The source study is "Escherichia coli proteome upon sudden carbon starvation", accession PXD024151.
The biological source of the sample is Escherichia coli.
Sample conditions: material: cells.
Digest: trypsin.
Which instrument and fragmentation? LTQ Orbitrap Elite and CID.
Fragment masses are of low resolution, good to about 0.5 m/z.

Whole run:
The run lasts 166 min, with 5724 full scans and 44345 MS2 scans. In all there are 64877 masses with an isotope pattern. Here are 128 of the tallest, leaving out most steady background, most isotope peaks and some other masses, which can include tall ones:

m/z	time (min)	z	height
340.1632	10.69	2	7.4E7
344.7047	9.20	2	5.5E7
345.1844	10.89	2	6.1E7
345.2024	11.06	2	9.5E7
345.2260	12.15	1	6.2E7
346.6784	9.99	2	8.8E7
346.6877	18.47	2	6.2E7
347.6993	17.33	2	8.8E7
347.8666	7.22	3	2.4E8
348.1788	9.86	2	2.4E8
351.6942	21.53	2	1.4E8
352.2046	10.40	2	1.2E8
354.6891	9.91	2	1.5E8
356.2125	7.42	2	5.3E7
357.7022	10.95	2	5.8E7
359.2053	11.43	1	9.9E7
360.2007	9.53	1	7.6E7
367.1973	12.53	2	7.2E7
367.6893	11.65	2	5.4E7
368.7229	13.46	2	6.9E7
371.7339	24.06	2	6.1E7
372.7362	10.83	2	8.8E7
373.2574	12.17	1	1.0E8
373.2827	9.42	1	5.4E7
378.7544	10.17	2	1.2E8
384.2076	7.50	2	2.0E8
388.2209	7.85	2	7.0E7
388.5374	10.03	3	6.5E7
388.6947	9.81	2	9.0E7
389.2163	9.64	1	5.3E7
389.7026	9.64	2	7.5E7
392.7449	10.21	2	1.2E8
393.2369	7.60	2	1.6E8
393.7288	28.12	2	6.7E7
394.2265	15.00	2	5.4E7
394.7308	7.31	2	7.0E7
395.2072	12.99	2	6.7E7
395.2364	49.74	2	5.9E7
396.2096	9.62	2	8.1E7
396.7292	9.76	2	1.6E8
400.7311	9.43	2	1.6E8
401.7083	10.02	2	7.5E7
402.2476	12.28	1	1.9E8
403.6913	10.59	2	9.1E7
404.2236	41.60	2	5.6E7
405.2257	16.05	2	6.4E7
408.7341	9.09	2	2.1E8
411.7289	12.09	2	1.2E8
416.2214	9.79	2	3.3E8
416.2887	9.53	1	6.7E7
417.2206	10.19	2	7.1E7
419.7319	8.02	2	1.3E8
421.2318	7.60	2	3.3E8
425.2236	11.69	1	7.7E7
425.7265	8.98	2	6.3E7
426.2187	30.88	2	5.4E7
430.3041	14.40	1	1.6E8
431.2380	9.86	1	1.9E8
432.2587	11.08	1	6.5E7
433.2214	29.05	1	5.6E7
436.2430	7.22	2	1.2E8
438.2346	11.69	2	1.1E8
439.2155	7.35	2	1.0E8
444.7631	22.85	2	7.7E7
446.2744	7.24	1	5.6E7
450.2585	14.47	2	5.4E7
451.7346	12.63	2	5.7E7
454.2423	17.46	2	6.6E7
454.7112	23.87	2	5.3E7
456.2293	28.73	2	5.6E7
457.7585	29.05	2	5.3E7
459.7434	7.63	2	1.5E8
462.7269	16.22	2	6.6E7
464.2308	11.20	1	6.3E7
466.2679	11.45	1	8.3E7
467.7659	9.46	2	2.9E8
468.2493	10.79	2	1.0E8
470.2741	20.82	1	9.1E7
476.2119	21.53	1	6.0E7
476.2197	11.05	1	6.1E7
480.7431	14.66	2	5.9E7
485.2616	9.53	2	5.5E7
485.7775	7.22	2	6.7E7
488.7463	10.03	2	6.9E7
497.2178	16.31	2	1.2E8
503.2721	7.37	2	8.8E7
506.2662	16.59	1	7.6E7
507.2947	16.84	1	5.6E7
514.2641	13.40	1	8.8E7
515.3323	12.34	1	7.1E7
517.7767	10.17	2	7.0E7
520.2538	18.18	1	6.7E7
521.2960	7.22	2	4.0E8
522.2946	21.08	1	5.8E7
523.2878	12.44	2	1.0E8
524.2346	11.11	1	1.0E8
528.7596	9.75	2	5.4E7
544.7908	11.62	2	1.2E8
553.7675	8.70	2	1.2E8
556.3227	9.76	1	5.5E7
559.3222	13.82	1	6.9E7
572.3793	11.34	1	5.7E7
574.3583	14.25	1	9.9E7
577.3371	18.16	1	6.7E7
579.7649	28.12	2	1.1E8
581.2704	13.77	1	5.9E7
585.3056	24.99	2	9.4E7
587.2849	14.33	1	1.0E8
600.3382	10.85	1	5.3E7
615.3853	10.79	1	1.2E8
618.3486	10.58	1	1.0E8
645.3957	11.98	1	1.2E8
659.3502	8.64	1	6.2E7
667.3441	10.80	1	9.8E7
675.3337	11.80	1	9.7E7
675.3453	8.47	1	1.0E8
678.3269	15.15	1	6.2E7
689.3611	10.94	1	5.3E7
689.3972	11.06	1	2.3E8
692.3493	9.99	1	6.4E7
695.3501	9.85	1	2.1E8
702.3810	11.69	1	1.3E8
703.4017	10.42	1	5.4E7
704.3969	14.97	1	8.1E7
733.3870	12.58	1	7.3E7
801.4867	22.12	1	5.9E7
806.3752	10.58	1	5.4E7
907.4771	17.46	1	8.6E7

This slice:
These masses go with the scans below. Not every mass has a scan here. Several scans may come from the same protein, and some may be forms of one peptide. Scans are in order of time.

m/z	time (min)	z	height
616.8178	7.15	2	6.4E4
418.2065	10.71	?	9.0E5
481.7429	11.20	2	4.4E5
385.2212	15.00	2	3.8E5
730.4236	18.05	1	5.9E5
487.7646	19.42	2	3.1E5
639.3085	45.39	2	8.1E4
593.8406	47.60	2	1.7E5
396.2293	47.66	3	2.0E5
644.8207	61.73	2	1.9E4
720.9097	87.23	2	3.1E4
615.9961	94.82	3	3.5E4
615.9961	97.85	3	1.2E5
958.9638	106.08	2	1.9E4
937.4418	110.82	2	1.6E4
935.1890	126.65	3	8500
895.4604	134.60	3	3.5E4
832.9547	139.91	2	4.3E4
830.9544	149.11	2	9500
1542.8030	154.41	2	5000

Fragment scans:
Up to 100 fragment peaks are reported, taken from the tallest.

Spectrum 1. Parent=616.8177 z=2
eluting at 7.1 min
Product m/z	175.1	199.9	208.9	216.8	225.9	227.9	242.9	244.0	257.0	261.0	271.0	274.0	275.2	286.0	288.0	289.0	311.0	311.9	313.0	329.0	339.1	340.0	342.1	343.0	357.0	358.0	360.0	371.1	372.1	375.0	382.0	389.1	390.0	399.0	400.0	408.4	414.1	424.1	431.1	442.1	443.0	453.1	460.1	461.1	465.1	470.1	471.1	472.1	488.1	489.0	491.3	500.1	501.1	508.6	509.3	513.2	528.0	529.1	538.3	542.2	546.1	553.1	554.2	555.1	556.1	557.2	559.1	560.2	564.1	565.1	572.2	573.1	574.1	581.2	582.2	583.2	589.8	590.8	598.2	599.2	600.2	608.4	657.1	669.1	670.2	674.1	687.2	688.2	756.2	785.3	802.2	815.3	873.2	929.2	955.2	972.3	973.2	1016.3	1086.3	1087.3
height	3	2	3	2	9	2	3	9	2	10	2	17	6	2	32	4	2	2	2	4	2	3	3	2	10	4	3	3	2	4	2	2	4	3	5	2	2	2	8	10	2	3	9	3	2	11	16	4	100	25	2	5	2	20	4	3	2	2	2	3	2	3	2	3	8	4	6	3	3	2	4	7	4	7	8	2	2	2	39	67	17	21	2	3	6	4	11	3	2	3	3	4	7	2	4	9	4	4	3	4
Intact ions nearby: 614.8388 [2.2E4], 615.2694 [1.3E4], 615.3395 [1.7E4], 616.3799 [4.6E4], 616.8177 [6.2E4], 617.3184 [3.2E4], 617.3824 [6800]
Call: SESNKQQAVNK
Confidence in the match: almost certain, 99%
Marked peaks: y2 (261.0), y3 (360.0), y4 (431.1), y5 (559.1), y6 (687.2), y7 (815.3), y9 (1016.3), y9 2+ (508.6), b2 (216.8), b5 (546.1), b5 2+ (274.0), b6 (674.1), b7 (802.2), b8 (873.2), b9 (972.3), b10 (1086.3), y2-NH3 (244.0), y3-H2O (342.1), y6-NH3 (670.2), b4-H2O (400.0), b5-NH3 (529.1), b6-NH3 (657.1), b9-NH3 (955.2), a4 (390.0), y5 isotope (560.2), y6 isotope (688.2), b9 isotope (973.2)

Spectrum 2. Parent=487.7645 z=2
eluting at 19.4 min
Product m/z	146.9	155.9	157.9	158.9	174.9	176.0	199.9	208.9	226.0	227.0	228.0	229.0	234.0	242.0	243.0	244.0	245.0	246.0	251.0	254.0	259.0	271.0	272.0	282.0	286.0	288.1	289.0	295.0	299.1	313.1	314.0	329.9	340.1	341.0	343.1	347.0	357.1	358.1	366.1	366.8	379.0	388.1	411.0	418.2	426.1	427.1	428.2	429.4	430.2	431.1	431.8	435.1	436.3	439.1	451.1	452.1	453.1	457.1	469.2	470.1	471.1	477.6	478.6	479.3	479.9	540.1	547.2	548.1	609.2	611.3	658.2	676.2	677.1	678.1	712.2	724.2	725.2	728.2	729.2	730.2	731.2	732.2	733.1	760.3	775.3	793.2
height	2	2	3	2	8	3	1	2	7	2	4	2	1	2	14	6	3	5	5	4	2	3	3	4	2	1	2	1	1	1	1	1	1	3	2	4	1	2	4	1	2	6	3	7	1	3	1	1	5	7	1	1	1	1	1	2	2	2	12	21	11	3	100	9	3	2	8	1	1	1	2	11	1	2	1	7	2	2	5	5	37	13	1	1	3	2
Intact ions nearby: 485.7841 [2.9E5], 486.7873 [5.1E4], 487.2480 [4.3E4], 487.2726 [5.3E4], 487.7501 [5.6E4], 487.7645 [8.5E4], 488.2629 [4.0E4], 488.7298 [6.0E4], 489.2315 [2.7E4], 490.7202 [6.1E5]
Call: QAVEEATVK
Confidence in the match: almost certain, 99%
Marked peaks: y2 (246.0), y3 (347.0), y4 (418.2), y5 (547.2), y6 (676.2), y7 (775.3), y7 2+ (388.1), b7 (729.2), y6-H2O (658.2), b3-NH3 (282.0), b4-NH3 (411.0), a3 (271.0), precursor-H2O 2+ (478.6), y5 isotope (548.1), y6 isotope (677.1)

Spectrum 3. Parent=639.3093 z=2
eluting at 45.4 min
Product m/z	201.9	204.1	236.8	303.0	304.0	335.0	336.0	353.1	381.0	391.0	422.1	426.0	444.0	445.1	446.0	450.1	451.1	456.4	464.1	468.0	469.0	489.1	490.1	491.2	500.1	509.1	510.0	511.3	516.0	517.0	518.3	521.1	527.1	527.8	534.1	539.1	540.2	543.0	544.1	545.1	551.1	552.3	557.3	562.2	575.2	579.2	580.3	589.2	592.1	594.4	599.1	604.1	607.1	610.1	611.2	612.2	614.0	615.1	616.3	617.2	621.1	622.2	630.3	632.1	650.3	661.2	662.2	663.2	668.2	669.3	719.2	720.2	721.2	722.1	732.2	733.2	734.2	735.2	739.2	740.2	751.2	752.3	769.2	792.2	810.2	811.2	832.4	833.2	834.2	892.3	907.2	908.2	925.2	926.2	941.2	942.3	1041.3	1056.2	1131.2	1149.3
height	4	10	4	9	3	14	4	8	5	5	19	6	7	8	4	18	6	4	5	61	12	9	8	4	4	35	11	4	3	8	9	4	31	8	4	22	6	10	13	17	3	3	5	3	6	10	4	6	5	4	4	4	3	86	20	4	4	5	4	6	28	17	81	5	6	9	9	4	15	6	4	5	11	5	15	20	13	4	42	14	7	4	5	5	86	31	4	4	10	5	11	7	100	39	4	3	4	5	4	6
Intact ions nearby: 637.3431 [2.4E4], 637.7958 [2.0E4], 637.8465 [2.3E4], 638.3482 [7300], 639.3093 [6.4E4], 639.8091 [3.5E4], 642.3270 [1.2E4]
Call: [Gln->pyro-Glu]-QLKDAETSSMGK
Confidence in the match: almost certain, 99%
Marked peaks: y2 (204.1), y3 (335.0), y4 (422.1), y5 (509.1), y6 (610.1), y7 (739.2), y8 (810.2), y9 (925.2), y10 2+ (527.1), b3 (353.1), b4 (468.0), b5 (539.1), b6 (668.2), b7 (769.2), y6-H2O (592.1), y7-H2O (721.2), y8-H2O (792.2), y9-H2O (907.2), b4-H2O (450.1), b5-H2O (521.1), b6-H2O (650.3), b7-H2O (751.2), b10-H2O (1056.2), precursor-H2O 2+ (630.3), b4 isotope (469.0), y5 isotope (510.0), b5 isotope (540.2), y6 isotope (611.2), b6 isotope (669.3), y7 isotope (740.2), y8 isotope (811.2), y9 isotope (926.2)

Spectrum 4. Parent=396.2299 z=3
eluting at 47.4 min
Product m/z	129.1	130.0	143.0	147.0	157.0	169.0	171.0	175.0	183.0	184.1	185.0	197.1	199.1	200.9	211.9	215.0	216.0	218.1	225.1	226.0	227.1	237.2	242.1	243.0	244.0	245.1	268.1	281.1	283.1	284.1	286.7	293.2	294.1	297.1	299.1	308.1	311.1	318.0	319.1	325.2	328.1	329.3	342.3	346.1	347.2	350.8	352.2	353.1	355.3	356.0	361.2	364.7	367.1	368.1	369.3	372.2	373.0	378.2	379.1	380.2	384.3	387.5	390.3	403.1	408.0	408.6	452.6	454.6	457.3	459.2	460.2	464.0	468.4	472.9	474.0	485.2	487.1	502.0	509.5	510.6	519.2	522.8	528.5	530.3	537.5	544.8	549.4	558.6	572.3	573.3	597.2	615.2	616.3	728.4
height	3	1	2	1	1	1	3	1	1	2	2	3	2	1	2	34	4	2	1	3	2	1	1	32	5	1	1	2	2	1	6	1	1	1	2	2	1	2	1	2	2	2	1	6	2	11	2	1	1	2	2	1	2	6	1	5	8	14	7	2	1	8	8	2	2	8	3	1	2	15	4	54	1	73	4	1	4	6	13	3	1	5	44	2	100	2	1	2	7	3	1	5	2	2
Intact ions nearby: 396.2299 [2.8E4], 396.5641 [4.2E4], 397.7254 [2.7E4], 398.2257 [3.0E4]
Call: IEEDKILQAK
Confidence in the match: almost certain, 99%
Marked peaks: y2 (218.1), y3 (346.1), y4 (459.2), y5 (572.3), y5 2+ (286.7), y6 2+ (350.8), y7 2+ (408.6), y8 2+ (472.9), y9 2+ (537.5), b2 (243.0), b3 (372.2), b4 (487.1), b5 (615.2), a2 (215.0), precursor-H2O 3+ (390.3), y4 isotope (460.2), y5 isotope (573.3), b5 isotope (616.3)

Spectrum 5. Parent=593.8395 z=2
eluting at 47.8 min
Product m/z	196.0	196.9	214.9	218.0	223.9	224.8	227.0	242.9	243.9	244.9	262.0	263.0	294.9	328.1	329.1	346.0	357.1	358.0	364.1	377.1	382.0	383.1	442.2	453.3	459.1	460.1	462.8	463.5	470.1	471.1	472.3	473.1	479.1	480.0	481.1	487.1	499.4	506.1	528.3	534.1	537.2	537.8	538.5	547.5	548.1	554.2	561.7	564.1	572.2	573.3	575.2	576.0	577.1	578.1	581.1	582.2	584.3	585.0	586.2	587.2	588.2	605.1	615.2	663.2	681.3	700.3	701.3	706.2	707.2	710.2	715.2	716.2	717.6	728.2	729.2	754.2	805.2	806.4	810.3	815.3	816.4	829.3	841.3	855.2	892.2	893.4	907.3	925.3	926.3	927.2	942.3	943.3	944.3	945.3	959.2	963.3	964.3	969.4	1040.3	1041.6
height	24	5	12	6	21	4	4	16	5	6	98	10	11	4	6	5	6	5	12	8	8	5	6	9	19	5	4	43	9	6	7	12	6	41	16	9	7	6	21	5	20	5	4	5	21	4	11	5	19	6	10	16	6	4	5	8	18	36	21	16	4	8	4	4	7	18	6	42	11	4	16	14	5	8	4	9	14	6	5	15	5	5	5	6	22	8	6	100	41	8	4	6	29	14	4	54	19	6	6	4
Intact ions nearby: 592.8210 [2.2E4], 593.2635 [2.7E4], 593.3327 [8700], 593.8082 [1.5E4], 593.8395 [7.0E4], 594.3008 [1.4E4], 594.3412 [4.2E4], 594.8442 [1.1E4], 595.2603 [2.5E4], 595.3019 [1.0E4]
Same neutral mass as scan 4, in a different charge state and at about the same time. Recurring here: that scan's b2, b4, b5, y2, y3, y4, y5 and y9 2+.
Call: IEEDKILQAK
Confidence in the match: almost certain, 99%
Marked peaks: y2 (218.0), y3 (346.0), y4 (459.1), y5 (572.2), y6 (700.3), y7 (815.3), y8 (944.3), y9 2+ (537.2), b2 (242.9), b4 (487.1), b5 (615.2), b6 (728.2), b7 (841.3), b8 (969.4), y3-H2O (328.1), y3-NH3 (329.1), y4-NH3 (442.2), y5-H2O (554.2), b6-H2O (710.2), a2 (214.9), precursor-H2O 2+ (585.0), y4 isotope (460.1), y5 isotope (573.3), y6 isotope (701.3), b6 isotope (729.2), y7 isotope (816.4), y8 isotope (945.3)

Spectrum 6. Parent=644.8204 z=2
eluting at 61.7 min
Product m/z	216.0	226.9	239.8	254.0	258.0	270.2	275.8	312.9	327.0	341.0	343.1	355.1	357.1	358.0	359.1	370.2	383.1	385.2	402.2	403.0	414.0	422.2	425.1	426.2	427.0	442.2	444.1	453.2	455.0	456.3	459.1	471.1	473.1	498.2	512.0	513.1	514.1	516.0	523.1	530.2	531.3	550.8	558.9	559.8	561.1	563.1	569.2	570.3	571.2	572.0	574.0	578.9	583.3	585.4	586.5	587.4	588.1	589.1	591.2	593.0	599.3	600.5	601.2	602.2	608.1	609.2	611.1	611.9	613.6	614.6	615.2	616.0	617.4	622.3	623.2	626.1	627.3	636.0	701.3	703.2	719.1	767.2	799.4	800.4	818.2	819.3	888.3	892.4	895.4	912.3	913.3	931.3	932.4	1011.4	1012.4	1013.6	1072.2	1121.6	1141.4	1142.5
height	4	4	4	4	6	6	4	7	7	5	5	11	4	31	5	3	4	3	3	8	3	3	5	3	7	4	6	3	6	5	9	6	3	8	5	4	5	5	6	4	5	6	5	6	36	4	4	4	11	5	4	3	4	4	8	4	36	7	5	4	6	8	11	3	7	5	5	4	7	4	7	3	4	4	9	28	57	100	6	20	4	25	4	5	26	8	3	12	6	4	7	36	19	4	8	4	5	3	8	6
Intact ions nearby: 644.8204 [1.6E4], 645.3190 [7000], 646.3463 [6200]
Call: NGWLDDEGVKR
Confidence in the match: almost certain, 99%
Marked peaks: y3 (402.2), y4 (459.1), y5 (588.1), y6 (703.2), y7 (818.2), y8 (931.3), b3 (358.0), b4 (471.1), y5-NH3 (571.2), y8-H2O (913.3), b3-NH3 (341.0), precursor-H2O 2+ (636.0), b3 isotope (359.1), y5 isotope (589.1), y7 isotope (819.3), y8 isotope (932.4)

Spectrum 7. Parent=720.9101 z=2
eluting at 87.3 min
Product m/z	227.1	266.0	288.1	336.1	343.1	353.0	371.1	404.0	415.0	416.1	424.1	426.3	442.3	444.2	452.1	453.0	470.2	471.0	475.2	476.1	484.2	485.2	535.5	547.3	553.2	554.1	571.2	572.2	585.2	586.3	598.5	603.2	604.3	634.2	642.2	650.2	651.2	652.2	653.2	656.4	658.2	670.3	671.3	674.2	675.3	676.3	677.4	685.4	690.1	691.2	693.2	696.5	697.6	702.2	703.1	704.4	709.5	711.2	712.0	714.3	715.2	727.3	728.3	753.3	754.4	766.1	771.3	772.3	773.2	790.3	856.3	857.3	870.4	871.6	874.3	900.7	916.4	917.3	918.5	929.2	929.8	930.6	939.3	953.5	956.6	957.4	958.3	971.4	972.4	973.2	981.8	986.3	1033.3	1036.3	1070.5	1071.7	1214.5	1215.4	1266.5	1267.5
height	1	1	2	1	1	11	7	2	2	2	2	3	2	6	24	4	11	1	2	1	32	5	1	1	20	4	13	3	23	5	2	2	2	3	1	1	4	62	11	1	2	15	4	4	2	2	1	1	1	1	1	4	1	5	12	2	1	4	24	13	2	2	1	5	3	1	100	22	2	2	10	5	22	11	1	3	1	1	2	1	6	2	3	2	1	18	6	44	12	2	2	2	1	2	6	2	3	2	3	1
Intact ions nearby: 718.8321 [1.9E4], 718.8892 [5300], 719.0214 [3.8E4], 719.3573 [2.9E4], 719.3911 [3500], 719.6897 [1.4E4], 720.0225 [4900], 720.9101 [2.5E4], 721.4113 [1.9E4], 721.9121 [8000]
Call: [Delta:H(2)C(2)]-LSGSVTVGETPVIR
Confidence in the match: highly likely, 85%
Other possibilities: anything else (less likely, 15%)
Marked peaks: y2 (288.1), y4 (484.2), y5 (585.2), y6 (714.3), y7 (771.3), y8 (870.4), y9 (971.4), y10 (1070.5), y12 (1214.5), y13 2+ (651.2), b4 (371.1), b5 (470.2), b6 (571.2), b7 (670.3), b9 (856.3), b10 (957.4), b13 (1266.5), y7-H2O (753.3), b4-H2O (353.0), b5-H2O (452.1), b6-H2O (553.2), b7-H2O (652.2), b10-H2O (939.3), precursor-H2O 2+ (712.0), b5-H2O isotope (453.0), b5 isotope (471.0), y4 isotope (485.2), b6 isotope (572.2), y5 isotope (586.3), b7-H2O isotope (653.2), b7 isotope (671.3), y6 isotope (715.2), y7-H2O isotope (754.4), y7 isotope (772.3), b9 isotope (857.3), b10 isotope (958.3), y9 isotope (972.4), y10 isotope (1071.7), y12 isotope (1215.4), b13 isotope (1267.5)

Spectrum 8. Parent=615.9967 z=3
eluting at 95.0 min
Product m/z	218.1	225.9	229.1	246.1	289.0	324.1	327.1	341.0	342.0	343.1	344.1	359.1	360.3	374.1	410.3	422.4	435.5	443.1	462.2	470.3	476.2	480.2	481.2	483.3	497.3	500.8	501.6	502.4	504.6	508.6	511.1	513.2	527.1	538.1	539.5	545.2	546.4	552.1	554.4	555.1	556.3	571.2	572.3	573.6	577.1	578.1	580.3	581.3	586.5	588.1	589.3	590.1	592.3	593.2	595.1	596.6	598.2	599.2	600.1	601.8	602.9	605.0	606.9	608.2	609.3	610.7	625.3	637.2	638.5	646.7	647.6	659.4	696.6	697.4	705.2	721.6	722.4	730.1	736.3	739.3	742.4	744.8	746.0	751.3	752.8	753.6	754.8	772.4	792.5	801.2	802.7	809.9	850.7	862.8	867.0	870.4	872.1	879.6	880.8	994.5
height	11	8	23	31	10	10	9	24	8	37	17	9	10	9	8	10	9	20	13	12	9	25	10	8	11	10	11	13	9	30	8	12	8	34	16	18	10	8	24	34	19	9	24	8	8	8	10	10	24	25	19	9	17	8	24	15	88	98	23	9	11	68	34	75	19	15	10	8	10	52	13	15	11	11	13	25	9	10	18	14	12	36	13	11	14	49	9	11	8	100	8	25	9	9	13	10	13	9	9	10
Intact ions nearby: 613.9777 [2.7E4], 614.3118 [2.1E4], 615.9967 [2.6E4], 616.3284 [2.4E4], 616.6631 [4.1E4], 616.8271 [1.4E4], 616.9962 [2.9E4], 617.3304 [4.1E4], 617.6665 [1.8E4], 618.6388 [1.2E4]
Call: NMIN[Ammonia-loss]VALNNGTLQHPVK
Confidence in the match: about even, 40%
Other possibilities: N[Ammonia-loss]MINVALNNGTLQHPVK (less likely, 30%); anything else (less likely, 30%)
Marked peaks, assuming the first: y2 (246.1), y3 (343.1), y4 (480.2), y5 (608.2), y9 2+ (497.3), y12 2+ (646.7), y14 2+ (744.8), b3 (359.1), b5 (555.1), b7 (739.3), y12-H2O 2+ (637.2), b5-NH3 (538.1), y10 2+ or b11-H2O 2+ (554.4), y11 2+ or b12-H2O 2+ (610.7), y15 2+ or b15 2+ (801.2), y4 isotope (481.2), y5 isotope (609.3)

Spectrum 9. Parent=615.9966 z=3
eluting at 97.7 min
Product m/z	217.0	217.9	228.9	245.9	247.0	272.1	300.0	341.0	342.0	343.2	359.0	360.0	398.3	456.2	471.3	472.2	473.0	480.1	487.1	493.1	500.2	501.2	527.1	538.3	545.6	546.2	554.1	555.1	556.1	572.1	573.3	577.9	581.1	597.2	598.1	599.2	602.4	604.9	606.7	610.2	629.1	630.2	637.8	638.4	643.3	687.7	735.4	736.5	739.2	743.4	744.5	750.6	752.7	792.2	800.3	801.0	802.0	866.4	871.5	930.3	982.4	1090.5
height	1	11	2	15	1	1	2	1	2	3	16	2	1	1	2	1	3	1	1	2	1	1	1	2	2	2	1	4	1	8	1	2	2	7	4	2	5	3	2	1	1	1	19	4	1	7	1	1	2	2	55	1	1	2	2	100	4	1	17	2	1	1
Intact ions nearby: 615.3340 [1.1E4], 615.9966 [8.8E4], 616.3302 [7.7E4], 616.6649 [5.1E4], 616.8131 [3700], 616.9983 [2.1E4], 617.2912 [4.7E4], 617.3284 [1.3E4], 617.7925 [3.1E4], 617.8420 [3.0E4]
Call: NMINVALN[Ammonia-loss]NGTLQHPVK
Confidence in the match: less likely, 30%
Other possibilities: NMINVALNN[Ammonia-loss]GTLQHPVK (less likely, 30%); NMINVALNNGTLQ[Ammonia-loss]HPVK (less likely, 15%); anything else (less likely, 25%)
Marked peaks, assuming the first: y3 (343.2), y11 2+ (602.4), y12 2+ (637.8), y13 2+ (687.7), y14 2+ (744.5), b3 (359.0), b4 (473.0), b5 (572.1), b5-NH3 (555.1), a2 (217.9), b2 or y2 (245.9), y15 2+ or b15 2+ (801.0), b3 isotope (360.0), b5-NH3 isotope (556.1), b5 isotope (573.3)

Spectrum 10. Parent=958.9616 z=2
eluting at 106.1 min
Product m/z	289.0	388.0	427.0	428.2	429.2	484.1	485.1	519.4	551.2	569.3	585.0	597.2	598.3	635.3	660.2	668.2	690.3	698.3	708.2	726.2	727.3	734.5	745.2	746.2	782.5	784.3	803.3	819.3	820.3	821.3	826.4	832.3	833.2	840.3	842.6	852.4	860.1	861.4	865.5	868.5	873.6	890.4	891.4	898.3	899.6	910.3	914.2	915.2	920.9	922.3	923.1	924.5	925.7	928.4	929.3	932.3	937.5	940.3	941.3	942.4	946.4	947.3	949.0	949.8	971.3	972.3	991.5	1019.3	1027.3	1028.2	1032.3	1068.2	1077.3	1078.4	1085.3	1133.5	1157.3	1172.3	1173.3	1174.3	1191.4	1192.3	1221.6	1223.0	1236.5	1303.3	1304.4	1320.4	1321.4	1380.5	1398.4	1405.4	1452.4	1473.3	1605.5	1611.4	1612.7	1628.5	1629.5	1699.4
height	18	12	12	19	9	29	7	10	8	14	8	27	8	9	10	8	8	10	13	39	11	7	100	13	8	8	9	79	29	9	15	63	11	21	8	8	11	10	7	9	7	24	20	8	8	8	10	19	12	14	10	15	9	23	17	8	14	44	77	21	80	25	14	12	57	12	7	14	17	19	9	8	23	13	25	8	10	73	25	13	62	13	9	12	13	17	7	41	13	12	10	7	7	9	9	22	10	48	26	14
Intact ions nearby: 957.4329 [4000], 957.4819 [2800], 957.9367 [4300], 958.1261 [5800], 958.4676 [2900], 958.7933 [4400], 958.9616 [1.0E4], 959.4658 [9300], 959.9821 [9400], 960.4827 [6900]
Call: [Delta:H(2)C(2)]-ATIDGLENMNSPEMVAAK
Confidence in the match: highly likely, 90%
Marked peaks: y3 (289.0), y4 (388.0), y7 (745.2), y8 (832.3), y9 (946.4), y10 (1077.3), y11 (1191.4), y12 (1320.4), y15 (1605.5), y15 2+ (803.3), y17 2+ (910.3), b4 (427.0), b5 (484.1), b6 (597.2), b7 (726.2), b8 (840.3), b9 (971.3), b10 (1085.3), b11 (1172.3), b13 (1398.4), b15 (1628.5), b7-H2O (708.2), b13-H2O (1380.5), b15-NH3 (1611.4), a7 (698.3), b5 isotope (485.1), b6 isotope (598.3), b7 isotope (727.3), y7 isotope (746.2), y8 isotope (833.2), y9 isotope (947.3), b9 isotope (972.3), y10 isotope (1078.4), y11 isotope (1192.3), y12 isotope (1321.4), b15 isotope (1629.5)

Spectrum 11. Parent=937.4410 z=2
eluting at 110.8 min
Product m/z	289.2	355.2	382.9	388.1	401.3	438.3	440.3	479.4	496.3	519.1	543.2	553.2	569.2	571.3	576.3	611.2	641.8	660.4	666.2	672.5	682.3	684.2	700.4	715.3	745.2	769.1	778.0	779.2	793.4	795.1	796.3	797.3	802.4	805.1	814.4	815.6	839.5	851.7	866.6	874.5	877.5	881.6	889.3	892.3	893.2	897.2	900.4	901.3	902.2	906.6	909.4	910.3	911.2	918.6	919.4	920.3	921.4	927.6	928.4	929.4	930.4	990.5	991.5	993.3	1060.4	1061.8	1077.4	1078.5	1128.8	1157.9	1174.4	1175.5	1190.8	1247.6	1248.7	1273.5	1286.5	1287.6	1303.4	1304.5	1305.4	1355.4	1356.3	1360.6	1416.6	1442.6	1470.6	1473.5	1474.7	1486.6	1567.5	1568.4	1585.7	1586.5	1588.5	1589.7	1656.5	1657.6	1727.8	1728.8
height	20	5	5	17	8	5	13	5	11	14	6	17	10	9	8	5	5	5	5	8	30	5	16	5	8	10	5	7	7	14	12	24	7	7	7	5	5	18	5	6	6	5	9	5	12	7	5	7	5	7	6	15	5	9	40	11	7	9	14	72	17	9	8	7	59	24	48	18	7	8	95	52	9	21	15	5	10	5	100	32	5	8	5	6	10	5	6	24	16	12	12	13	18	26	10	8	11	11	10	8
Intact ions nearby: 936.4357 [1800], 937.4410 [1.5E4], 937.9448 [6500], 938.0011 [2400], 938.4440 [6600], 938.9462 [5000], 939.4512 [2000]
Against scan 10, the neutral mass is about 43.04 Da lighter. Recurring here: that scan's y3, y4 and y7. Moved by the same mass: that scan's b13 to 1355.4, b15 to 1585.7.
Call: ATIDGLENMN[Ammonia-loss]SPEMVAAK
Confidence in the match: about even, 50%
Other possibilities: ATIDGLEN[Ammonia-loss]MNSPEMVAAK (less likely, 15%); anything else (less likely, 35%)
Marked peaks, assuming the first: y3 (289.2), y4 (388.1), y5 (519.1), y7 (745.2), y9 (929.4), y10 (1060.4), y11 (1174.4), y12 (1303.4), y13 (1416.6), y14 (1473.5), y15 (1588.5), y15 2+ (795.1), y16 2+ (851.7), b4 (401.3), b6 (571.3), b7 (700.4), b13 (1355.4), b14 (1486.6), b15 (1585.7), b16 (1656.5), b17 (1727.8), y12-NH3 (1286.5), b6-H2O (553.2), b7-H2O (682.3), b8-NH3 (797.3), b15-H2O (1567.5), a6 (543.2), y9 isotope (930.4), y11 isotope (1175.5), y12-NH3 isotope (1287.6), y12 isotope (1304.5), b13 isotope (1356.3), y15 isotope (1589.7), b16 isotope (1657.6), b17 isotope (1728.8)

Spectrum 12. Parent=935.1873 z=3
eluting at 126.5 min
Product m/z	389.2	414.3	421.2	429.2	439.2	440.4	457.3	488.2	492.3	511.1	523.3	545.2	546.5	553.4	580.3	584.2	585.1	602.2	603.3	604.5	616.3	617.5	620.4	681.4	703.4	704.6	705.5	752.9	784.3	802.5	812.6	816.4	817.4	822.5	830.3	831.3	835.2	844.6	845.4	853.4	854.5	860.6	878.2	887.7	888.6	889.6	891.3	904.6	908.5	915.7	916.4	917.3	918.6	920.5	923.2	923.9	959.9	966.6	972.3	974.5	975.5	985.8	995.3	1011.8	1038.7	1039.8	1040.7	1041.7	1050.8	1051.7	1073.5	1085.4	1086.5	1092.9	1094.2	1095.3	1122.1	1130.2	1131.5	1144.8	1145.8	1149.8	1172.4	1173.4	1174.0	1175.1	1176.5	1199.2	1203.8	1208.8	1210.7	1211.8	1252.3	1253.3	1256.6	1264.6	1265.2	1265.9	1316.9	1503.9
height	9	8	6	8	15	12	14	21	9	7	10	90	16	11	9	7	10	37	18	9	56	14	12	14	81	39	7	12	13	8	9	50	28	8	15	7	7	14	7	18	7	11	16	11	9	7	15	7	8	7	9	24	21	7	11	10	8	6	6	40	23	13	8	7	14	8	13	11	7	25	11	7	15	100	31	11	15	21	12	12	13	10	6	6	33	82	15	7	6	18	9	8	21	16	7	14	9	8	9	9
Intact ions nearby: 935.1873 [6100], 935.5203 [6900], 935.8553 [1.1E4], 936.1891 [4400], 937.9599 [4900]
Call: ATQGVYPPASTVKPYVAVSALSAGVITR
Confidence in the match: almost certain, 99%
Marked peaks: y3 (389.2), y4 (488.2), y5 (545.2), y6 (616.3), y7 (703.4), y8 (816.4), y10 (974.5), y15 (1503.9), y19 2+ (959.9), y22 2+ (1092.9), y23 2+ (1174.0), y25 2+ (1252.3), b5 (457.3), b6 (620.4), b10 (972.3), b12 (1172.4), b16 2+ (830.3), b23 2+ (1130.2), b26 2+ (1264.6), b5-H2O (439.2), b6-H2O (602.2), b25-H2O 2+ (1199.2), b11 or y11 (1073.5), b6-H2O isotope (603.3), y6 isotope (617.5), y7 isotope (704.6), y8 isotope (817.4), y10 isotope (975.5)

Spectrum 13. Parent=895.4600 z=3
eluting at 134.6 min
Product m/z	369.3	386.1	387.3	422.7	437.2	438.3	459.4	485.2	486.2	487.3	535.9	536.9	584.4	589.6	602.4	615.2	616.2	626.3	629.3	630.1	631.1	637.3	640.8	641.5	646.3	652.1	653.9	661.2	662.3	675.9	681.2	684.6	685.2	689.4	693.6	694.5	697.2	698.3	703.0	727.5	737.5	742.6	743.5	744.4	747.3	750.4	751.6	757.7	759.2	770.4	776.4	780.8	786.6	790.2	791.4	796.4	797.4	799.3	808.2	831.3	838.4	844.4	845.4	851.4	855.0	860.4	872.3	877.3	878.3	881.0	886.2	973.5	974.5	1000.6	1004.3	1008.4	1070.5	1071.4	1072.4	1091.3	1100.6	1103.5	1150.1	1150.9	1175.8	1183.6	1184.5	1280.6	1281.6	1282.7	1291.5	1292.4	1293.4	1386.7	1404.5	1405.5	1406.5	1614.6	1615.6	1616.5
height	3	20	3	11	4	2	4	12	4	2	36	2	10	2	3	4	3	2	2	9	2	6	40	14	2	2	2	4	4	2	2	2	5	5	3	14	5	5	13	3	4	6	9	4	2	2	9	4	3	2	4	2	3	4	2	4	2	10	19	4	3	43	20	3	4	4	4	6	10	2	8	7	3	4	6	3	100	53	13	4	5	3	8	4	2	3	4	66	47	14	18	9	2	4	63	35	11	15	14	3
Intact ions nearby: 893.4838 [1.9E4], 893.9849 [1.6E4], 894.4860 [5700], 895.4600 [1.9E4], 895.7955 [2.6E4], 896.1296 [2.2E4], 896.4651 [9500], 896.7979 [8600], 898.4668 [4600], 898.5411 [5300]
Call: STENTEKWDSLLPLPEPYVVPGGR
Confidence in the match: almost certain, 99%
Marked peaks: y4 (386.1), y5 (485.2), y6 (584.4), y7 (747.3), y8 (844.4), y8 2+ (422.7), y9 (973.5), y10 (1070.5), y10 2+ (535.9), y11 (1183.6), y12 (1280.6), y12 2+ (640.8), y16 2+ (855.0), b6 (662.3), b7 (790.2), b9 (1091.3), b11 (1291.5), b12 (1404.5), b12 2+ (703.0), b13 2+ (751.6), b14 (1614.6), b14 2+ (808.2), b19 2+ (1100.6), b20 2+ (1150.1), b14-NH3 2+ or b14-H2O 2+ (799.3), y5 isotope (486.2), b7 isotope (791.4), y8 isotope (845.4), y9 isotope (974.5), y10 isotope (1071.4), y12 isotope (1281.6), b11 isotope (1292.4), b12 isotope (1405.5), b14 isotope (1615.6)

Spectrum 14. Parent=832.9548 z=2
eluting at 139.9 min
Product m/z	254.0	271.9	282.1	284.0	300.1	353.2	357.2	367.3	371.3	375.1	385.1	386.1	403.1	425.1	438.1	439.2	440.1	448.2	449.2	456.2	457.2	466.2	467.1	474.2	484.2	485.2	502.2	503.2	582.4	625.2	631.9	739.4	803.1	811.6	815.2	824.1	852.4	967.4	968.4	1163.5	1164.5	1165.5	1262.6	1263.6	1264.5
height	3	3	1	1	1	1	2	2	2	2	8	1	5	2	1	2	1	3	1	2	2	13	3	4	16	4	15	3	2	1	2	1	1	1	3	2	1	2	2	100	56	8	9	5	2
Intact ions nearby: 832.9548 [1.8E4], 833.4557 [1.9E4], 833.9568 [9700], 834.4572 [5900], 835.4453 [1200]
Call: TTSIVPVDLNSLMFK
Confidence in the match: almost certain, 99%
Marked peaks: y3 (425.1), y5 (625.2), y8 (967.4), y10 (1163.5), y10 2+ (582.4), y11 (1262.6), y11 2+ (631.9), b4 (403.1), b5 (502.2), b3-H2O (271.9), b4-H2O (385.1), b5-H2O (484.2), a4 (375.1), a5 (474.2), b4-H2O isotope (386.1), b5 isotope (503.2), y8 isotope (968.4), y10 isotope (1164.5), y11 isotope (1263.6)

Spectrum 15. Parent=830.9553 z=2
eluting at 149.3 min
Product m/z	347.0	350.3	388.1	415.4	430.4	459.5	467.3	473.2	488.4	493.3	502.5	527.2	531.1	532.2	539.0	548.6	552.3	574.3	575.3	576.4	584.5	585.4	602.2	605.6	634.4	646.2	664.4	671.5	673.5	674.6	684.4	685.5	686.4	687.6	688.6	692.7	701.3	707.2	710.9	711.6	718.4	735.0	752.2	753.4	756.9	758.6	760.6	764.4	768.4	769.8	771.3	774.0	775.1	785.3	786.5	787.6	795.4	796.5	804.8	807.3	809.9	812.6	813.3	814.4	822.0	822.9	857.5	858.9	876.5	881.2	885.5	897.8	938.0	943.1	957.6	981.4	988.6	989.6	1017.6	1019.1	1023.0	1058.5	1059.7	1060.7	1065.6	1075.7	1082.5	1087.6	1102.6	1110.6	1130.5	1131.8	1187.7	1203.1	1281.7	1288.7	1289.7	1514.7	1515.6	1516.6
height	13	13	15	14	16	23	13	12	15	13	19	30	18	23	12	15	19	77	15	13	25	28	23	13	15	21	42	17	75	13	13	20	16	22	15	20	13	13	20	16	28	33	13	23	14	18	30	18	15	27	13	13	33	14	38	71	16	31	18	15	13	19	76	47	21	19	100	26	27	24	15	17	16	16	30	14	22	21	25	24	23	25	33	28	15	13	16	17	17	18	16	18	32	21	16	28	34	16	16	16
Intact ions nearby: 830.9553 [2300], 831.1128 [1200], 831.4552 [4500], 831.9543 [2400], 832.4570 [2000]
Call: TASITGACVALVDALQK
Confidence in the match: almost certain, 99%
Marked peaks: y5 (574.3), y6 (673.5), y7 (786.5), y8 (857.5), y10 (1059.7), y11 (1130.5), y12 (1187.7), y13 (1288.7), b7 (602.2), b11 (988.6), b12 (1087.6), b16 (1514.7), precursor-H2O 2+ (822.0), y5 isotope (575.3), y6 isotope (674.6), b16 isotope (1515.6)

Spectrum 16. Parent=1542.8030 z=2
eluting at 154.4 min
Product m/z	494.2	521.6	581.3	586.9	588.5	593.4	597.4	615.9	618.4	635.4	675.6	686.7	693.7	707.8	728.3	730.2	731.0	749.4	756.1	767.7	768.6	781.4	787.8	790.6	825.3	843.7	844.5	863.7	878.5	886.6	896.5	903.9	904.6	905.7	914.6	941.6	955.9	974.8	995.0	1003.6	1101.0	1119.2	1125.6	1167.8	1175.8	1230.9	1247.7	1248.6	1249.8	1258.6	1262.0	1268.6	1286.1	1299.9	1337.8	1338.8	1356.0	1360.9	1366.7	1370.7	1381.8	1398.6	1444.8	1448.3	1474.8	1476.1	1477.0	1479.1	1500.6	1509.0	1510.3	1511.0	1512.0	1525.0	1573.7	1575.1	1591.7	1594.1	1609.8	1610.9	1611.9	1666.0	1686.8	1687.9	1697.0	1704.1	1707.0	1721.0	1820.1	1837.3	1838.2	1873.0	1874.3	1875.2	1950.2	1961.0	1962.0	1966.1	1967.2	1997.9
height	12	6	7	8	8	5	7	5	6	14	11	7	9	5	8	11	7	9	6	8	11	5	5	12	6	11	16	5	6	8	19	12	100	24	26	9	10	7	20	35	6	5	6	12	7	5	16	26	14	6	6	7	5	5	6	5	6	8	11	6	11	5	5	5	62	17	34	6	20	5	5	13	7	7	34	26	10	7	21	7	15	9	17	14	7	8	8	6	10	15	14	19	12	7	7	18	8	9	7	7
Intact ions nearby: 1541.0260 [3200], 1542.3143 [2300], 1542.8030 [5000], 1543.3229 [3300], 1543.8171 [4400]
Call: DTGTIEIIAPLSGEIVN[Deamidated]IEDVPDVVFAEK
Confidence in the match: less likely, 25%
Other possibilities: anything else (more likely than not, 75%)
Marked peaks: y4 (494.2), y5 (593.4), y8 (904.6), y9 (1003.6), y11 (1247.7), y12 (1360.9), y14 (1575.1), y15 2+ (844.5), y18 (1961.0), y25 2+ (1356.0), b7 (730.2), b8 (843.7), b9 (914.6), b13 (1268.6), b15 (1511.0), b16 (1609.8), y7-NH3 (790.6), b9-H2O (896.5), b17-H2O (1707.0), b18-H2O (1820.1), b19-NH3 (1950.2), a17 (1697.0), y8 isotope (905.7), b15 isotope (1512.0), b16 isotope (1610.9), y18 isotope (1962.0)

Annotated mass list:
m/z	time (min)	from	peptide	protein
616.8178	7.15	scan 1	SESNKQQAVNK	ttdA
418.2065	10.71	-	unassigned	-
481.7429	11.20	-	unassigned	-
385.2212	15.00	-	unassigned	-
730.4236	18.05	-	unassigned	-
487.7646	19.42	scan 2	QAVEEATVK	ttdA
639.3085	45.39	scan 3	[Gln->pyro-Glu]-QLKDAETSSMGK	ttdA
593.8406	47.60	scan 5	IEEDKILQAK	psd
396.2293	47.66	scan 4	IEEDKILQAK	psd
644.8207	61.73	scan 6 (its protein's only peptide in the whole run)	NGWLDDEGVKR	rffH (rests on one peptide)
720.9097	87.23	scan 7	[Delta:H(2)C(2)]-LSGSVTVGETPVIR	crr
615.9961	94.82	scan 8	NMIN[Ammonia-loss]VALNNGTLQHPVK (only a guess)	rpsE, if the peptide is right
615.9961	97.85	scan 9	NMINVALN[Ammonia-loss]NGTLQHPVK (only a guess)	rpsE, if the peptide is right
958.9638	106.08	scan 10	[Delta:H(2)C(2)]-ATIDGLENMNSPEMVAAK	rpsE
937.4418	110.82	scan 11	ATIDGLENMN[Ammonia-loss]SPEMVAAK (uncertain)	rpsE, if the peptide is right
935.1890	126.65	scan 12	ATQGVYPPASTVKPYVAVSALSAGVITR	mrdA
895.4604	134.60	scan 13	STENTEKWDSLLPLPEPYVVPGGR	treA
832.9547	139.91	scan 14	TTSIVPVDLNSLMFK	treA
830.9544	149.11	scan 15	TASITGACVALVDALQK	rph
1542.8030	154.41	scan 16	DTGTIEIIAPLSGEIVN[Deamidated]IEDVPDVVFAEK (only a guess)	crr, if the peptide is right

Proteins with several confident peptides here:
- Scans 1, 2 and 3: 3 peptides of L(+)-tartrate dehydratase subunit alpha (ttdA, P05847). These scans cover residues 3-13, 39-50 and 99-107 of its 303 residues.
- Scans 13 and 14: 2 peptides of Periplasmic trehalase (treA, P13482). These scans cover residues 129-152 and 329-343 of its 565 residues.